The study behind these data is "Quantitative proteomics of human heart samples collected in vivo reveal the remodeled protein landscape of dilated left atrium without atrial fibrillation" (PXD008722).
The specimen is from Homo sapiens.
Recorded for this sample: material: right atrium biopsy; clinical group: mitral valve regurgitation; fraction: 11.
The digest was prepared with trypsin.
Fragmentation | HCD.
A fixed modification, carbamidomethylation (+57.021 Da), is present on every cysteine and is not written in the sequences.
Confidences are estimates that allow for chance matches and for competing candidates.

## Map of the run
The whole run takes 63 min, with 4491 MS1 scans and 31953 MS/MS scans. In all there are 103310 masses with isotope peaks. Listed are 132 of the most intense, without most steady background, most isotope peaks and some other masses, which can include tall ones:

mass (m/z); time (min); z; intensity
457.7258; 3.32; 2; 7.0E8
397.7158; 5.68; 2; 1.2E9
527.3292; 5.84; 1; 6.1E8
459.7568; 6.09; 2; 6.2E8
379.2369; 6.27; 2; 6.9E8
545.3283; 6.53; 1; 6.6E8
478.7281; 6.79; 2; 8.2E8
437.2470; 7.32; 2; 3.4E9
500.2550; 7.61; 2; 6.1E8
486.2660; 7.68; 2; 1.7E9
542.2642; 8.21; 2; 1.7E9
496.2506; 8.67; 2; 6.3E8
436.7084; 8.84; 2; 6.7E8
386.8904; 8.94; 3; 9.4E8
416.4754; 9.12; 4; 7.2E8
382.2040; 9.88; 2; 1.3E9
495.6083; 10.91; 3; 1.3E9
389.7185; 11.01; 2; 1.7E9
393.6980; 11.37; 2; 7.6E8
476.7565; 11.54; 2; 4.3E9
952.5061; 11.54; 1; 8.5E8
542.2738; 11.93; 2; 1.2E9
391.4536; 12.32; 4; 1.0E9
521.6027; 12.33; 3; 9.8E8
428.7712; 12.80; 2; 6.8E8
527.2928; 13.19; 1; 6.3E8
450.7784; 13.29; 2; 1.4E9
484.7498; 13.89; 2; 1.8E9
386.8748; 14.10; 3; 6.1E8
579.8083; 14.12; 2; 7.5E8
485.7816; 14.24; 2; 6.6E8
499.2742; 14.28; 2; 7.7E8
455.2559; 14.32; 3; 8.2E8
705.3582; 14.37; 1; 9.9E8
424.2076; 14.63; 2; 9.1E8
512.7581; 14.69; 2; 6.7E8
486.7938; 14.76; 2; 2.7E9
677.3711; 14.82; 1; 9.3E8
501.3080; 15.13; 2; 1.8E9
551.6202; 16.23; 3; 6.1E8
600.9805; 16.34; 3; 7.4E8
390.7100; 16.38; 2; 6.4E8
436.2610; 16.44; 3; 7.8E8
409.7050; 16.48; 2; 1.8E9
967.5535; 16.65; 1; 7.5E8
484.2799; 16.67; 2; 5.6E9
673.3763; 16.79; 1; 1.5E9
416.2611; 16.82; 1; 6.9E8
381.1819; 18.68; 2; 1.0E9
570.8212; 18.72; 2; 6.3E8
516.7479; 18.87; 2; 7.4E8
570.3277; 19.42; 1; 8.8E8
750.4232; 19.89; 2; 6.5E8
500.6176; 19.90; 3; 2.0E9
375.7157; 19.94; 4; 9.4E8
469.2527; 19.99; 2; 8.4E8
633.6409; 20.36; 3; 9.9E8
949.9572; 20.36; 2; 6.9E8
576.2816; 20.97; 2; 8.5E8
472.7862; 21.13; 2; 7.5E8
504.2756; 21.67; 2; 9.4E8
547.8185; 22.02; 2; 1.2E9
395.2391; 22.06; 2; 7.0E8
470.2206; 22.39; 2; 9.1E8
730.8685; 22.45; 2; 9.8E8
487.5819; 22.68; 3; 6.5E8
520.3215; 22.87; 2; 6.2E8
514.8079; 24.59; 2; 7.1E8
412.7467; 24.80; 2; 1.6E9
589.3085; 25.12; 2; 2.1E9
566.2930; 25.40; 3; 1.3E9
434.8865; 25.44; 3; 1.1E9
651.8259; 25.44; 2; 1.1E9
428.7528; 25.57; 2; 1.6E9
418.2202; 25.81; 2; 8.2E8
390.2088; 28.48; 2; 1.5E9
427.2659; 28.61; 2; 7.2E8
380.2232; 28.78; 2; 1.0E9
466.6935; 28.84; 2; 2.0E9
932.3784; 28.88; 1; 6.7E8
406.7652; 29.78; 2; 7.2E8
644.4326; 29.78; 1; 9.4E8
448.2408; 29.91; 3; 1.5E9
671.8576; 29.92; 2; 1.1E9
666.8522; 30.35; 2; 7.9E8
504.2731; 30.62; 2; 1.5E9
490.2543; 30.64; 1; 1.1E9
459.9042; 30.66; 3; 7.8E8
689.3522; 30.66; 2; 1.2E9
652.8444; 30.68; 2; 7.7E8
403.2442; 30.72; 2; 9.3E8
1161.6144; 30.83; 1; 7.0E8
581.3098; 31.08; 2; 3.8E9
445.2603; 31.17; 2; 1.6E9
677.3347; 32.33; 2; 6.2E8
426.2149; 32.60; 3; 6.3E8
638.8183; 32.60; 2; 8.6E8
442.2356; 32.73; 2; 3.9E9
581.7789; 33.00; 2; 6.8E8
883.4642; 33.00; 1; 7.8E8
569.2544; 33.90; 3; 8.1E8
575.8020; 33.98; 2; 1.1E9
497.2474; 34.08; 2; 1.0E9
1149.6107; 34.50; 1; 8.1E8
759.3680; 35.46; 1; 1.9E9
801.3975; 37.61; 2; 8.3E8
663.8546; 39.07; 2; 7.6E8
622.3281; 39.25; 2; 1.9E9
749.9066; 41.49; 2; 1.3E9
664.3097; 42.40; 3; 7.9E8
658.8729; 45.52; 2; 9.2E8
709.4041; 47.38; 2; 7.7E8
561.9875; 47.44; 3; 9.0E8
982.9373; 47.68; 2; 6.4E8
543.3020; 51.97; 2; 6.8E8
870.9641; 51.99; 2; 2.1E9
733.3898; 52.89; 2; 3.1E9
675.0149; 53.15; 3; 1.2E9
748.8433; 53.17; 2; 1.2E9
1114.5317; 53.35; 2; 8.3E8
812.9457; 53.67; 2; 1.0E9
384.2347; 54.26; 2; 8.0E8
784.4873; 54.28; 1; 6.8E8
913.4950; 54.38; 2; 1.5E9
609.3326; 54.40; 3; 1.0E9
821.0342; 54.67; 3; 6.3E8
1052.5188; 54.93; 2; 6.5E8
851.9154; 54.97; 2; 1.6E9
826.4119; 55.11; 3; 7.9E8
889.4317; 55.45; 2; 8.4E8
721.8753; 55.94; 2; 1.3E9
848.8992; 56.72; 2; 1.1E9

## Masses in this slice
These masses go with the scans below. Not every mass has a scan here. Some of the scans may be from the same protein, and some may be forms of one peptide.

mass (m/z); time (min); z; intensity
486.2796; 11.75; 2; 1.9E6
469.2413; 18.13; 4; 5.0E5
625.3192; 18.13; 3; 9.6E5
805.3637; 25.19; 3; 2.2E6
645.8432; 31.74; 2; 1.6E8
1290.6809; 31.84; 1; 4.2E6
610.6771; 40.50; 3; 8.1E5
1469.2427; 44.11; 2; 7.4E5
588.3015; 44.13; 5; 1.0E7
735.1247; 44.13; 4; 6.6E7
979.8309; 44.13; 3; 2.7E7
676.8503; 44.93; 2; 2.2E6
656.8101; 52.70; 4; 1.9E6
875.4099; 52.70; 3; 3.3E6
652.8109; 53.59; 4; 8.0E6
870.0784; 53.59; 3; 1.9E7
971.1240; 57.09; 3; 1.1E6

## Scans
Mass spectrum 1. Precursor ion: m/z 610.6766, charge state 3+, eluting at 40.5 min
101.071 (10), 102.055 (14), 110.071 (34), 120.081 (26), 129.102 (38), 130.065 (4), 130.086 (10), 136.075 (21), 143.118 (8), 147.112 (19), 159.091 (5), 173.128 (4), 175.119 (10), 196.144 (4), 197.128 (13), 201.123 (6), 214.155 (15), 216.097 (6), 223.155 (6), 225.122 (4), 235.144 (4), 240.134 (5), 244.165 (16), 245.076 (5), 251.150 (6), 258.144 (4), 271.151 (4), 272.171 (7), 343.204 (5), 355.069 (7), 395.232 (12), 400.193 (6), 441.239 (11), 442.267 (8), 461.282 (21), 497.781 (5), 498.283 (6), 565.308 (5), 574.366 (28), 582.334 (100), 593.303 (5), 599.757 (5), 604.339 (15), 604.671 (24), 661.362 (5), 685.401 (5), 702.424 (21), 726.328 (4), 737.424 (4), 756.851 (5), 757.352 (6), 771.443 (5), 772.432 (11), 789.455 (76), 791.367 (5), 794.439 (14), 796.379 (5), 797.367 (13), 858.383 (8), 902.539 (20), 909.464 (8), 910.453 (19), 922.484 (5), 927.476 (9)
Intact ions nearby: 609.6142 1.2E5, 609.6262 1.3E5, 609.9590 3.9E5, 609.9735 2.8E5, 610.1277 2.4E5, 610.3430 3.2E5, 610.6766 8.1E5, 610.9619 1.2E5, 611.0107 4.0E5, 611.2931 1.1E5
Peptide: QLDEKEALISQLTRGK at M+1 (confidence 0.90)
From: Myosin-7 (MYH7, P12883)
Assignments: y1 = 147.112 | y4 = 461.282 | y5 = 574.366 | y6 = 702.424 | y7 = 789.455 | y7(2+) = 395.232 | y8 = 902.539 | y14(2+) = 794.439 | b8 = 927.476 | y1-18 = 129.102 | y1-17 = 130.086 | y6-17 = 685.401 | y7-18 = 771.443 | y7-17 = 772.432 | b2-17 = 225.122 | b6-17 = 726.328 | b7-18 = 796.379 | b7-17 = 797.367 | b8-18 = 909.464 | b8-17 = 910.453 | a1 = 101.071 | a2 = 214.155 | parent-18(3+) = 604.339 | parent-17(3+) = 604.671 | int(IS-28) = 173.128 | int(IS) = 201.123 | int(SQ) = 216.097 | int(EK-18) = 240.134 | int(DE) = 245.076 | int(EK) = 258.144 | int(KEAL) = 442.267 | E immonium = 102.055

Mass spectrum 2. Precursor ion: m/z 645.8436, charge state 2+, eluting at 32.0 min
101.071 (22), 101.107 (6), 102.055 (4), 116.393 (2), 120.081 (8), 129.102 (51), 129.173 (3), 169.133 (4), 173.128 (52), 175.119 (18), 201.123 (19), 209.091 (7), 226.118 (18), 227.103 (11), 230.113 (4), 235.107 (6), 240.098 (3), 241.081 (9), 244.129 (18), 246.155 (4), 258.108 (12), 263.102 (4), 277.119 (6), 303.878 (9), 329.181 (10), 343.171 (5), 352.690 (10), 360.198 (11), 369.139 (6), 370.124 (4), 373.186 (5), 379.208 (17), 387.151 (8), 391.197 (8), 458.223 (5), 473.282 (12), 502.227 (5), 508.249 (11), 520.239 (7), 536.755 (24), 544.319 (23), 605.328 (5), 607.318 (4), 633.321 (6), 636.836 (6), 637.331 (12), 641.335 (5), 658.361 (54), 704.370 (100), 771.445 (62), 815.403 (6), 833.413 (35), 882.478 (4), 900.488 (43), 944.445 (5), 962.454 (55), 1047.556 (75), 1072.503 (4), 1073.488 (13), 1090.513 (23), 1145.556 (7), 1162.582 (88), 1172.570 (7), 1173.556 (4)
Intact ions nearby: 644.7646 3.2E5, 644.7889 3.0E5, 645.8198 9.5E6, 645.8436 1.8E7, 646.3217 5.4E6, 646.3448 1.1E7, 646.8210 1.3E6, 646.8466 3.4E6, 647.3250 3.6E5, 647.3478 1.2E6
Peptide: KDFELNALNAR (confidence 0.99)
From: Myosin-7 (MYH7, P12883)
Assignments: y1 = 175.119 | y2 = 246.155 | y3 = 360.198 | y4 = 473.282 | y5 = 544.319 | y6 = 658.361 | y7 = 771.445 | y8 = 900.488 | y9 = 1047.556 | y10 = 1162.582 | b2 = 244.129 | b3 = 391.197 | b4 = 520.239 | b5 = 633.321 | y3-17 = 343.171 | y6-17 = 641.335 | y8-18 = 882.478 | y10-17 = 1145.556 | b2-18 = 226.118 | b2-17 = 227.103 | b3-18 = 373.186 | b4-18 = 502.227 | a1 = 101.107 | a5 = 605.328 | parent-18(2+) = 636.836 | parent-17(2+) = 637.331 | int(DF-28) = 235.107 | int(DF) = 263.102 | int(FE) = 277.119 | E immonium = 102.055 | F immonium = 120.081
Apparently also in the isolation window: SLQEEPVEGFR, 2+, precursor 645.82. Ions: b2 = 201.123 | b3 = 329.181 | y3 = 379.208 | b4 = 458.223 | y4 = 508.249 | y5 = 607.318 | y6 = 704.370 | y7 = 833.413 | y8 = 962.454 | y9 = 1090.513

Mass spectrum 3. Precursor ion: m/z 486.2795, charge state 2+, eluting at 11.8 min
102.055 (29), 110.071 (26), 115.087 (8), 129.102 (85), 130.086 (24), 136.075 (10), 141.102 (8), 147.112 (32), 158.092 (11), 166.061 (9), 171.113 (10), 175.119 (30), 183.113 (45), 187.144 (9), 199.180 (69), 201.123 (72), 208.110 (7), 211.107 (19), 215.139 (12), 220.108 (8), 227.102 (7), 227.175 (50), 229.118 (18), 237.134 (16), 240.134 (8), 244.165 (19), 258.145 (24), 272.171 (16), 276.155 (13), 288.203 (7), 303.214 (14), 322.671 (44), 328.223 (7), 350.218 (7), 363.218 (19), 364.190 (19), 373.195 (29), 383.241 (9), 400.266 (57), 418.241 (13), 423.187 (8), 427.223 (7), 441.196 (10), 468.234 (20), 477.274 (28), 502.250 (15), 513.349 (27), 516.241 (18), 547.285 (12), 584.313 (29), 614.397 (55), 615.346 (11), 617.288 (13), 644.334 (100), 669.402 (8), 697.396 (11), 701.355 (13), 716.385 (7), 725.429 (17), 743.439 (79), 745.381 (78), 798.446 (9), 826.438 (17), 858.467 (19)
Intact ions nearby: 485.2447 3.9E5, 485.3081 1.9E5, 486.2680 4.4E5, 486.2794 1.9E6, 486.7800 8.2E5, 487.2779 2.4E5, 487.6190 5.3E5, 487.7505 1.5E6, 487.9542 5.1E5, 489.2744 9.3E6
Peptide: EVETLPRK (confidence 0.98)
From: Utrophin (UTRN, P46939)
Assignments: y1 = 147.112 | y2 = 303.214 | y3 = 400.266 | y4 = 513.349 | y5 = 614.397 | y6 = 743.439 | b2 = 229.118 | y1-18 = 129.102 | y1-17 = 130.086 | y3-17 = 383.241 | y6-18 = 725.429 | y6-18(2+) = 363.218 | b2-18 = 211.107 | b4-18 = 441.196 | a1 = 102.055 | a2 = 201.123 | parent-18(2+) = 477.274

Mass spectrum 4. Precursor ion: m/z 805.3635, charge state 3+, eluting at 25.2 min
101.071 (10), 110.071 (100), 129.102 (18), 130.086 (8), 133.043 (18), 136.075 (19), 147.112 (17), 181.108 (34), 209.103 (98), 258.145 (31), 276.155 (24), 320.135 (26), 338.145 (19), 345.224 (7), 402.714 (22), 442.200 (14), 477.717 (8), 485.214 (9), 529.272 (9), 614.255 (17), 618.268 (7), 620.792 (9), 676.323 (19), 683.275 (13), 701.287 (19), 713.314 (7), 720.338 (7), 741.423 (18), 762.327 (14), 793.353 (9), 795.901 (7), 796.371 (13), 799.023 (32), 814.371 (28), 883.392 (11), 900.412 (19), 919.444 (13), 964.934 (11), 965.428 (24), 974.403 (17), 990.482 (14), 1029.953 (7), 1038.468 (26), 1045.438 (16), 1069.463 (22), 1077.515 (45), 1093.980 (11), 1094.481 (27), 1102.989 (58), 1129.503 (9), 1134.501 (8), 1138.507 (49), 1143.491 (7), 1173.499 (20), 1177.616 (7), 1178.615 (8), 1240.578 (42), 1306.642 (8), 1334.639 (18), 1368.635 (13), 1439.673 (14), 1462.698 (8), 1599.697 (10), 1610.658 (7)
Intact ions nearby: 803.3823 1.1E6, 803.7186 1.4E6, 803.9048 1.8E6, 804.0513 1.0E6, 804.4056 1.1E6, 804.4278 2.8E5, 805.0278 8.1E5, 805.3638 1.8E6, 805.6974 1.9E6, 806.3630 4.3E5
Peptide: HAEFESLCAQYSADKREDEK at M+1 (confidence 0.99)
From: Lipopolysaccharide-responsive and beige-like anchor protein (LRBA, P50851)
Assignments: y1 = 147.112 | y2 = 276.155 | y5 = 676.323 | y6(2+) = 402.714 | y7 = 919.444 | y8 = 990.482 | y9 = 1077.515 | y10 = 1240.578 | y10(2+) = 620.792 | y11 = 1368.635 | y12 = 1439.673 | y12(2+) = 720.338 | y13 = 1599.697 | y15(2+) = 900.412 | y16(2+) = 964.934 | y17(2+) = 1038.468 | y18(2+) = 1102.989 | y19(2+) = 1138.507 | b2 = 209.103 | b3 = 338.145 | b4 = 485.214 | b5 = 614.255 | b6 = 701.287 | b7 = 814.371 | b8 = 974.403 | b9 = 1045.438 | b10 = 1173.499 | b18(2+) = 1069.463 | y1-18 = 129.102 | y1-17 = 130.086 | y2-18 = 258.145 | y17-17(2+) = 1029.953 | y18-18(2+) = 1093.980 | y18-17(2+) = 1094.481 | y19-18(2+) = 1129.503 | b3-18 = 320.135 | b6-18 = 683.275 | a2 = 181.108 | parent-18(3+) = 799.023 | int(DKRE) = 529.272 | Q immonium = 101.071 | H immonium = 110.071 | C(cam) immonium = 133.043 | Y immonium = 136.075 | y16(2+) M+1 = 965.428

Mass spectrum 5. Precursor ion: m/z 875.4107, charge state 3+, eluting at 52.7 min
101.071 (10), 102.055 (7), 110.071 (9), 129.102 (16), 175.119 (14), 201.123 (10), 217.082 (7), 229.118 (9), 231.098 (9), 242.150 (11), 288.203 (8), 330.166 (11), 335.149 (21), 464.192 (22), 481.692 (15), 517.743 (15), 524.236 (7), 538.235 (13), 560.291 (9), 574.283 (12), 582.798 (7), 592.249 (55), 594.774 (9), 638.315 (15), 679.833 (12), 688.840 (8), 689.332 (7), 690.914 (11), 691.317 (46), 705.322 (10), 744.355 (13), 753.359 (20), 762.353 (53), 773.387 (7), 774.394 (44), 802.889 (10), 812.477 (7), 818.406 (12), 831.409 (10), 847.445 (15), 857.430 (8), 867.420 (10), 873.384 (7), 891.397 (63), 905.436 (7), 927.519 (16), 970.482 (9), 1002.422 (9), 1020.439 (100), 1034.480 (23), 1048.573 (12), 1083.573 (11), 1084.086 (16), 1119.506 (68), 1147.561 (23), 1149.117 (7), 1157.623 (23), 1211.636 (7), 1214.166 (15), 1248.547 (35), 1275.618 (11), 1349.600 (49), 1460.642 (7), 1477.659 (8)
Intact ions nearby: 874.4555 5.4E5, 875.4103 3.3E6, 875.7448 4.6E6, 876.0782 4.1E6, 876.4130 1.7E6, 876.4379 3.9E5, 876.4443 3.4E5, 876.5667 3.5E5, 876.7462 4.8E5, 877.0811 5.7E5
Peptide: KKM[Oxidation]DADLSQ[Deamidated]LQTEVEEAVQECR (confidence 0.99)
From: Myosin-7 (MYH7, P12883)
Assignments: y1 = 175.119 | y2 = 335.149 | y3 = 464.192 | y4 = 592.249 | y5 = 691.317 | y6 = 762.353 | y7 = 891.397 | y8 = 1020.439 | y9 = 1119.506 | y10 = 1248.547 | y11 = 1349.600 | y12 = 1477.659 | b2(2+) = 129.102 | b6 = 705.322 | b7 = 818.406 | b8 = 905.436 | b9 = 1034.480 | b9(2+) = 517.743 | b10 = 1147.561 | b10(2+) = 574.283 | b11 = 1275.618 | b11(2+) = 638.315 | b12(2+) = 688.840 | b13(2+) = 753.359 | b14(2+) = 802.889 | b15(2+) = 867.420 | y7-18 = 873.384 | y8-18 = 1002.422 | b9-64 = 970.482 | b12-18(2+) = 679.833 | int(LS) = 201.123 | int(SQ[Deamidated]) = 217.082 | int(DL) = 229.118 | int(TE) = 231.098 | int(LQ) = 242.150 | int(LSQ[Deamidated]) = 330.166 | Q immonium = 101.071 | E immonium = 102.055

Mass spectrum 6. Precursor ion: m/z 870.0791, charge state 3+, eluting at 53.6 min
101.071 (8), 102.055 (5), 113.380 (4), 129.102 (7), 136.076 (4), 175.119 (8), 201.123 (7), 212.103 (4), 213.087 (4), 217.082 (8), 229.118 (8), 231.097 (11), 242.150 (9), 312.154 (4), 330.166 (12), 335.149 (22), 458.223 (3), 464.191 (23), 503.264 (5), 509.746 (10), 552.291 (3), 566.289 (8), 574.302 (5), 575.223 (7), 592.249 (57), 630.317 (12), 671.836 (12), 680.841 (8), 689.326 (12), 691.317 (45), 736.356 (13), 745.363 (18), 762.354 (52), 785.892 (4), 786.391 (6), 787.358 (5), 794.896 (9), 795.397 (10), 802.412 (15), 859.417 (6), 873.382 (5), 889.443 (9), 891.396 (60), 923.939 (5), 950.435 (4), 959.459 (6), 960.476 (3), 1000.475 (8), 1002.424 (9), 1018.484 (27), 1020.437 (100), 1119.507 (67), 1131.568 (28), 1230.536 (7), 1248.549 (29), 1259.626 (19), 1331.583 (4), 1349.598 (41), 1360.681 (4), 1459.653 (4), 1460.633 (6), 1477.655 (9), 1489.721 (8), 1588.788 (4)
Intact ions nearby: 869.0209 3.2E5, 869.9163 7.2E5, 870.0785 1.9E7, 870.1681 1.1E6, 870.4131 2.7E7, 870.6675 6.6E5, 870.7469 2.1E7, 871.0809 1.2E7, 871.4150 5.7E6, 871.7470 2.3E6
Against scan 5, the neutral mass is about 15.99 Da lighter. Recurring here: that scan's y5, y6, y7, y8, y9, y10, y11 and y12. Shifted by that mass, divided by the ion's charge: scan 5's b6 to 689.326, b7 to 802.412, b8 to 889.443, b9 to 1018.484, b9(2+) to 509.746.
Peptide: KKMDADLSQ[Deamidated]LQTEVEEAVQECR (confidence 0.99)
From: Myosin-7 (MYH7, P12883)
Assignments: y1 = 175.119 | y2 = 335.149 | y3 = 464.191 | y4 = 592.249 | y5 = 691.317 | y6 = 762.354 | y7 = 891.396 | y8 = 1020.437 | y9 = 1119.507 | y10 = 1248.549 | y11 = 1349.598 | y12 = 1477.655 | b2(2+) = 129.102 | b4 = 503.264 | b5 = 574.302 | b6 = 689.326 | b7 = 802.412 | b8 = 889.443 | b9 = 1018.484 | b9(2+) = 509.746 | b10 = 1131.568 | b10(2+) = 566.289 | b11 = 1259.626 | b11(2+) = 630.317 | b12 = 1360.681 | b12(2+) = 680.841 | b13 = 1489.721 | b13(2+) = 745.363 | b14 = 1588.788 | b14(2+) = 794.896 | b15(2+) = 859.417 | b16(2+) = 923.939 | b17(2+) = 959.459 | y4-17 = 575.223 | y7-18 = 873.382 | y8-18 = 1002.424 | y10-18 = 1230.536 | y11-18 = 1331.583 | y12-18 = 1459.653 | y12-17 = 1460.633 | y13-17(2+) = 787.358 | b9-18 = 1000.475 | b12-18(2+) = 671.836 | b13-18(2+) = 736.356 | b14-18(2+) = 785.892 | int(LS) = 201.123 | int(TE-18) = 213.087 | int(SQ[Deamidated]) = 217.082 | int(DL) = 229.118 | int(TE) = 231.097 | int(LQ) = 242.150 | int(LSQ[Deamidated]-18) = 312.154 | int(LSQ[Deamidated]) = 330.166 | int(SQ[Deamidated]LQ) = 458.223 | Q immonium = 101.071 | E immonium = 102.055 | b14-18(2+) M+1 = 786.391 | b14(2+) M+1 = 795.397

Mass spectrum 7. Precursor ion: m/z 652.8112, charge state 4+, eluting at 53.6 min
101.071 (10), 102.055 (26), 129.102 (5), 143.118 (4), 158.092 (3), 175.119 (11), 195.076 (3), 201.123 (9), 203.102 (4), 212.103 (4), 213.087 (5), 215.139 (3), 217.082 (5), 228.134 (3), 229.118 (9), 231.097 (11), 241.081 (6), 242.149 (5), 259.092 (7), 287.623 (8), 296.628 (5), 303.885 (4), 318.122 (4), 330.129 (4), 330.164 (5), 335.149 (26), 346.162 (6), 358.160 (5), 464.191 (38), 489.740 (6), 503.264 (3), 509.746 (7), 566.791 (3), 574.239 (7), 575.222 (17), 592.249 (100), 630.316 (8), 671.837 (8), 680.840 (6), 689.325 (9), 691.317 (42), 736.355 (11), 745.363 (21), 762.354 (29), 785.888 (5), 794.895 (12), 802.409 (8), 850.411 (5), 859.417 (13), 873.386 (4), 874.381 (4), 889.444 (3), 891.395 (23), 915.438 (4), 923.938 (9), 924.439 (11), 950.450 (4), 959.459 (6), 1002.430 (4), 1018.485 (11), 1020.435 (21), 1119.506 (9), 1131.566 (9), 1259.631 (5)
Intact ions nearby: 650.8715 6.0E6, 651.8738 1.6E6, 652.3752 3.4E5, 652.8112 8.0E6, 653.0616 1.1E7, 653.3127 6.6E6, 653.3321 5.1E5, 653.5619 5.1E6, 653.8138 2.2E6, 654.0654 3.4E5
Same neutral mass as scan 6, in a different charge state and at about the same time. The peaks in common include that scan's y2, y3, y4, y5, y6, y7, y8 and y9.
Peptide: KKMDADLSQ[Deamidated]LQTEVEEAVQECR (confidence 0.99)
From: Myosin-7 (MYH7, P12883)
Assignments: y1 = 175.119 | y2 = 335.149 | y3 = 464.191 | y4 = 592.249 | y4(2+) = 296.628 | y5 = 691.317 | y5(2+) = 346.162 | y6 = 762.354 | y7 = 891.395 | y8 = 1020.435 | y9 = 1119.506 | b2(2+) = 129.102 | b4 = 503.264 | b6 = 689.325 | b7 = 802.409 | b8 = 889.444 | b9 = 1018.485 | b9(2+) = 509.746 | b10 = 1131.566 | b11 = 1259.631 | b11(2+) = 630.316 | b12(2+) = 680.840 | b13(2+) = 745.363 | b14(2+) = 794.895 | b15(2+) = 859.417 | b16(2+) = 923.938 | b17(2+) = 959.459 | y1-17 = 158.092 | y2-17 = 318.122 | y4-18 = 574.239 | y4-17 = 575.222 | y4-18(2+) = 287.623 | y7-18 = 873.386 | y8-18 = 1002.430 | b12-18(2+) = 671.837 | b13-18(2+) = 736.355 | b14-18(2+) = 785.888 | b15-18(2+) = 850.411 | b17-18(2+) = 950.450 | int(LS) = 201.123 | int(TE-28) = 203.102 | int(TE-18) = 213.087 | int(SQ[Deamidated]) = 217.082 | int(VQ) = 228.134 | int(DL) = 229.118 | int(TE) = 231.097 | int(EE-18) = 241.081 | int(LQ) = 242.149 | int(EE) = 259.092 | int(EEA) = 330.129 | int(LSQ[Deamidated]) = 330.164 | int(EVE) = 358.160 | Q immonium = 101.071 | E immonium = 102.055 | b16(2+) M+1 = 924.439

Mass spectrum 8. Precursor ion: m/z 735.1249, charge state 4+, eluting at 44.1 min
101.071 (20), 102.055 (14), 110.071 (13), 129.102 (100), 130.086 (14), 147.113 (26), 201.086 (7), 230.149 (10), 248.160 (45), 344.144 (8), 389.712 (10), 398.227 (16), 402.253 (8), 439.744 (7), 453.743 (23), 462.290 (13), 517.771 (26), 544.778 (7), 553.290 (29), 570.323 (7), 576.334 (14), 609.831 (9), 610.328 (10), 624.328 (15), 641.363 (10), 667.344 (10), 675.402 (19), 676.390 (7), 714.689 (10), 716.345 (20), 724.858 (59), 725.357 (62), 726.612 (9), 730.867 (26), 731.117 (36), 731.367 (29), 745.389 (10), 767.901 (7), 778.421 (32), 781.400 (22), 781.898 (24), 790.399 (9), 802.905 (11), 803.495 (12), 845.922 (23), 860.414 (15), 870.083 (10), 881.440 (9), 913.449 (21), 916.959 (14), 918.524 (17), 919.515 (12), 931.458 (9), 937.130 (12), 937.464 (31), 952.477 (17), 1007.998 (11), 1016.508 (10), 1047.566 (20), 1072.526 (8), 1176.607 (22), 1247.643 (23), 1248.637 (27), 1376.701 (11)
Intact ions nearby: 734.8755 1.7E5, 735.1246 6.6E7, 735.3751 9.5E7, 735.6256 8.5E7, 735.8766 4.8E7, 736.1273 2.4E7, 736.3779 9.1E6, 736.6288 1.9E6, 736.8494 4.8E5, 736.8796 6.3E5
Peptide: KALQEAHQQALDDLQ[Deamidated]AEEDKVNTLTK (confidence 0.98)
From: Myosin-7 (MYH7, P12883)
Assignments: y1 = 147.113 | y2 = 248.160 | y4 = 462.290 | y5 = 576.334 | y6 = 675.402 | y7 = 803.495 | y7(2+) = 402.253 | y8 = 918.524 | y9 = 1047.566 | y10 = 1176.607 | y11 = 1247.643 | y11(2+) = 624.328 | y13(2+) = 745.389 | y14(2+) = 802.905 | y15(2+) = 860.414 | y16(2+) = 916.959 | y17(2+) = 952.477 | y18(2+) = 1016.508 | y24(3+) = 913.449 | y25(3+) = 937.130 | b5 = 570.323 | b6 = 641.363 | b7 = 778.421 | b7(2+) = 389.712 | b8(2+) = 453.743 | b9(2+) = 517.771 | b10(2+) = 553.290 | b11(2+) = 609.831 | b12(2+) = 667.344 | b13(2+) = 724.858 | b14(2+) = 781.400 | b15(2+) = 845.922 | b16(2+) = 881.440 | y1-18 = 129.102 | y1-17 = 130.086 | y2-18 = 230.149 | y18-17(2+) = 1007.998 | b10-17(2+) = 544.778 | b13-17(2+) = 716.345 | parent-17(4+) = 730.867 | int(EA) = 201.086 | int(LDD) = 344.144 | Q immonium = 101.071 | E immonium = 102.055 | H immonium = 110.071 | b11(2+) M+1 = 610.328 | b13(2+) M+1 = 725.357 | parent-17(4+) M+1 = 731.117 | parent-17(4+) M+2 = 731.367 | b14(2+) M+1 = 781.898 | y25(3+) M+1 = 937.464 | y11 M+1 = 1248.637

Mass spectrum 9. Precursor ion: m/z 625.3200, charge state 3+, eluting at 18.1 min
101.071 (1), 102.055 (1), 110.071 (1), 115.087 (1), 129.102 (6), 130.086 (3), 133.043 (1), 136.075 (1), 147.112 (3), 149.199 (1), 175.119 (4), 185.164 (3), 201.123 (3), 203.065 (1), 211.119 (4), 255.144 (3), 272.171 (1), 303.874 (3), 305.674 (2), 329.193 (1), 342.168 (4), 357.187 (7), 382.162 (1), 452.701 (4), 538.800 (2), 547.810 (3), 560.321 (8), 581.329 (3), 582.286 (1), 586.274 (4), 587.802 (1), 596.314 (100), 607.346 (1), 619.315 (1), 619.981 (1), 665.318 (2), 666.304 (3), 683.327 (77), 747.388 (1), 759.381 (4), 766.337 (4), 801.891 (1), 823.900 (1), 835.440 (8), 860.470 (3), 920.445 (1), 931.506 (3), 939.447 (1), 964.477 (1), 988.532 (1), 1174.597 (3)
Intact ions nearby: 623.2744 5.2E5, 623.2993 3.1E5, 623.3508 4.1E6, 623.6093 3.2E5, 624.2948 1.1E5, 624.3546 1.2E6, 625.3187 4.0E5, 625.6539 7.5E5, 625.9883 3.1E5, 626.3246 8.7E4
Peptide: AREPRPGLAQDPPGCPR (confidence 0.99)
From: Tyrosine-protein phosphatase non-receptor type 21 (PTPN21, Q16825)
Assignments: y1 = 175.119 | y2 = 272.171 | y5 = 586.274 | y6 = 683.327 | y6(2+) = 342.168 | y14(2+) = 759.381 | y15(2+) = 823.900 | b3 = 357.187 | b5(2+) = 305.674 | b10(2+) = 538.800 | b11(2+) = 596.314 | b15(2+) = 801.891 | y2-17 = 255.144 | y6-17 = 666.304 | b2-17 = 211.119 | b7-17 = 747.388 | b8-17 = 860.470 | b9-17 = 931.506 | b11-17 = 1174.597 | b11-17(2+) = 587.802 | a3 = 329.193 | parent-18(3+) = 619.315 | int(PGLAQD) = 582.286 | Q immonium = 101.071 | E immonium = 102.055 | C(cam) immonium = 133.043

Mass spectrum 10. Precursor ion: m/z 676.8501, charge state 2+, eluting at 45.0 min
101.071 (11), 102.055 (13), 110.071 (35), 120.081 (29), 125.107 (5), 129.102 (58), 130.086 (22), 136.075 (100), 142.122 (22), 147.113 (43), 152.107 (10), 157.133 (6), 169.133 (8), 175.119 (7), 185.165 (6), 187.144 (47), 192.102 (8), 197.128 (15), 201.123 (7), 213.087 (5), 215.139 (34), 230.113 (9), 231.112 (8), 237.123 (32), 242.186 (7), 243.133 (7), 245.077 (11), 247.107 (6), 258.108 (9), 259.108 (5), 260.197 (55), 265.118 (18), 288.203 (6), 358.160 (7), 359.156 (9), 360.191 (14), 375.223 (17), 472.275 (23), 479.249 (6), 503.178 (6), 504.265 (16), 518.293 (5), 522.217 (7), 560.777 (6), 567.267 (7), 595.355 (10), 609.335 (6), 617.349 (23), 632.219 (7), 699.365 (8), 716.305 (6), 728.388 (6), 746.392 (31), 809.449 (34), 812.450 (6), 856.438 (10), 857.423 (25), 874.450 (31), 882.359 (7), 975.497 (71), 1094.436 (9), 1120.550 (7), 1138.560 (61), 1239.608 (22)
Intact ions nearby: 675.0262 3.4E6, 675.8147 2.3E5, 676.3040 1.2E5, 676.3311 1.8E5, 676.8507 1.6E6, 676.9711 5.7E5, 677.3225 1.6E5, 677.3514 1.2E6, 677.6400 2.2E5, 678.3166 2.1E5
Peptide: LTYTQQ[Deamidated]LEDLK (confidence 0.98)
From: Myosin-7 (MYH7, P12883)
Assignments: y1 = 147.113 | y2 = 260.197 | y3 = 375.223 | y4 = 504.265 | y5 = 617.349 | y6 = 746.392 | y7 = 874.450 | y8 = 975.497 | y9 = 1138.560 | y10 = 1239.608 | b2 = 215.139 | b4 = 479.249 | y1-18 = 129.102 | y1-17 = 130.086 | y2-18 = 242.186 | y6-18 = 728.388 | y7-18 = 856.438 | y7-17 = 857.423 | y9-18 = 1120.550 | y9-18(2+) = 560.777 | b2-18 = 197.128 | b3-18 = 360.191 | a2 = 187.144 | int(TQ) = 230.113 | int(TY-28) = 237.123 | int(Q[Deamidated]L) = 243.133 | int(ED) = 245.077 | int(TY-18) = 247.107 | int(QQ[Deamidated]) = 258.108 | int(TY) = 265.118 | int(LED) = 358.160 | int(TQQ[Deamidated]) = 359.156 | int(YTQQ[Deamidated]) = 522.217 | Q immonium = 101.071 | E immonium = 102.055 | Y immonium = 136.075

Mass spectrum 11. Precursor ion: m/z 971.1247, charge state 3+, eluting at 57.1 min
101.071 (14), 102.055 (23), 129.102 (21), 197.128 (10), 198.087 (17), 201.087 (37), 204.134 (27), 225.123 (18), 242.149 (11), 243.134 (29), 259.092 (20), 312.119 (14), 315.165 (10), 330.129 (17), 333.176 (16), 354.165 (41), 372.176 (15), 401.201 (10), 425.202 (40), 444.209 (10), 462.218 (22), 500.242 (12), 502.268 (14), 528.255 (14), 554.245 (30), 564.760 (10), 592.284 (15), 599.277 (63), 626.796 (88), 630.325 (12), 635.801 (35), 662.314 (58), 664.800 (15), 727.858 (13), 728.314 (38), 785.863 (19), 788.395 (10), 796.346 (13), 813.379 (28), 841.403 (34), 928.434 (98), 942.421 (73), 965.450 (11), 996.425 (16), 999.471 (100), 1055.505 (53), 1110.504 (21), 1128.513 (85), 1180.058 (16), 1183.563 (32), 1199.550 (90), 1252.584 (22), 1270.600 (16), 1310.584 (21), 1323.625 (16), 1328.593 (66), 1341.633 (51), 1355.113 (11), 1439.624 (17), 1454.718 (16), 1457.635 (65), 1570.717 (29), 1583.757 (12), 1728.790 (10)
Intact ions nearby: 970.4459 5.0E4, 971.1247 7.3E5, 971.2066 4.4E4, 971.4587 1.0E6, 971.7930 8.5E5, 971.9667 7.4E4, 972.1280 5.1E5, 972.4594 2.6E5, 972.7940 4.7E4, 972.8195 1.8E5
Peptide: [Gln->pyro-Glu]-QLEAEKMELQSALEEAEASLEHEEGK (confidence 0.99)
From: Myosin-7 (MYH7, P12883)
Assignments: y2 = 204.134 | y3 = 333.176 | y4 = 462.218 | y5 = 599.277 | y6 = 728.314 | y7 = 841.403 | y8 = 928.434 | y9 = 999.471 | y9(2+) = 500.242 | y10 = 1128.513 | y10(2+) = 564.760 | y11 = 1199.550 | y12 = 1328.593 | y12(2+) = 664.800 | y13 = 1457.635 | y14 = 1570.717 | y14(2+) = 785.863 | y16 = 1728.790 | b2 = 225.123 | b3 = 354.165 | b4 = 425.202 | b5 = 554.245 | b7 = 813.379 | b8 = 942.421 | b9 = 1055.505 | b9(2+) = 528.255 | b10 = 1183.563 | b10(2+) = 592.284 | b11 = 1270.600 | b11(2+) = 635.801 | b12 = 1341.633 | b13 = 1454.718 | b13(2+) = 727.858 | b14 = 1583.757 | y1-18 = 129.102 | y3-18 = 315.165 | y4-18 = 444.209 | y10-18 = 1110.504 | y12-18 = 1310.584 | y13-18 = 1439.624 | b7-17 = 796.346 | b11-18 = 1252.584 | b11-18(2+) = 626.796 | b12-18 = 1323.625 | b12-18(2+) = 662.314 | a2 = 197.128 | parent-17(3+) = 965.450 | int(EA) = 201.087 | int(LQ) = 242.149 | int(LE) = 243.134 | int(EE) = 259.092 | int(EAE-18) = 312.119 | int(EAE) = 330.129 | int(LEE) = 372.176 | int(SALE) = 401.201 | int(KMEL) = 502.268 | Q immonium = 101.071 | E immonium = 102.055

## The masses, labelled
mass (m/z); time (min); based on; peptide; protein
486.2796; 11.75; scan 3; EVETLPRK; UTRN
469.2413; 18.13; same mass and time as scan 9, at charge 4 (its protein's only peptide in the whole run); AREPRPGLAQDPPGCPR; PTPN21 (rests on one peptide)
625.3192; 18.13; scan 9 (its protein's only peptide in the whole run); AREPRPGLAQDPPGCPR; PTPN21 (rests on one peptide)
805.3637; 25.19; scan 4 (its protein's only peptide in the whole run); HAEFESLCAQYSADKREDEK at M+1; LRBA (rests on one peptide)
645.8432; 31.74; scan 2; KDFELNALNAR; MYH7
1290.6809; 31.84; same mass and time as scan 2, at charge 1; KDFELNALNAR; MYH7
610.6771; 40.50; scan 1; QLDEKEALISQLTRGK at M+1; MYH7
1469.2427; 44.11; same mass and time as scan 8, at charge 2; KALQEAHQQALDDLQ[Deamidated]AEEDKVNTLTK; MYH7
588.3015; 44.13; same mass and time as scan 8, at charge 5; KALQEAHQQALDDLQ[Deamidated]AEEDKVNTLTK; MYH7
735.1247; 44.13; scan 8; KALQEAHQQALDDLQ[Deamidated]AEEDKVNTLTK; MYH7
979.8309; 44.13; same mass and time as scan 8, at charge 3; KALQEAHQQALDDLQ[Deamidated]AEEDKVNTLTK; MYH7
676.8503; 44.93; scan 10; LTYTQQ[Deamidated]LEDLK; MYH7
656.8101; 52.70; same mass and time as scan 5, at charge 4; KKM[Oxidation]DADLSQ[Deamidated]LQTEVEEAVQECR; MYH7
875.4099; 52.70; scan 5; KKM[Oxidation]DADLSQ[Deamidated]LQTEVEEAVQECR; MYH7
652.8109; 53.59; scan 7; KKMDADLSQ[Deamidated]LQTEVEEAVQECR; MYH7
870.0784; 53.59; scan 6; KKMDADLSQ[Deamidated]LQTEVEEAVQECR; MYH7
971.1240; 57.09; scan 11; [Gln->pyro-Glu]-QLEAEKMELQSALEEAEASLEHEEGK; MYH7

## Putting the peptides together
- Scans 1, 2, 5, 6, 7, 8, 10 and 11: 6 peptides of Myosin-7 (MYH7, P12883). These scans cover residues 997-1022, 1083-1093, 1290-1316, 1532-1557 and 1728-1749 of its 1935 residues.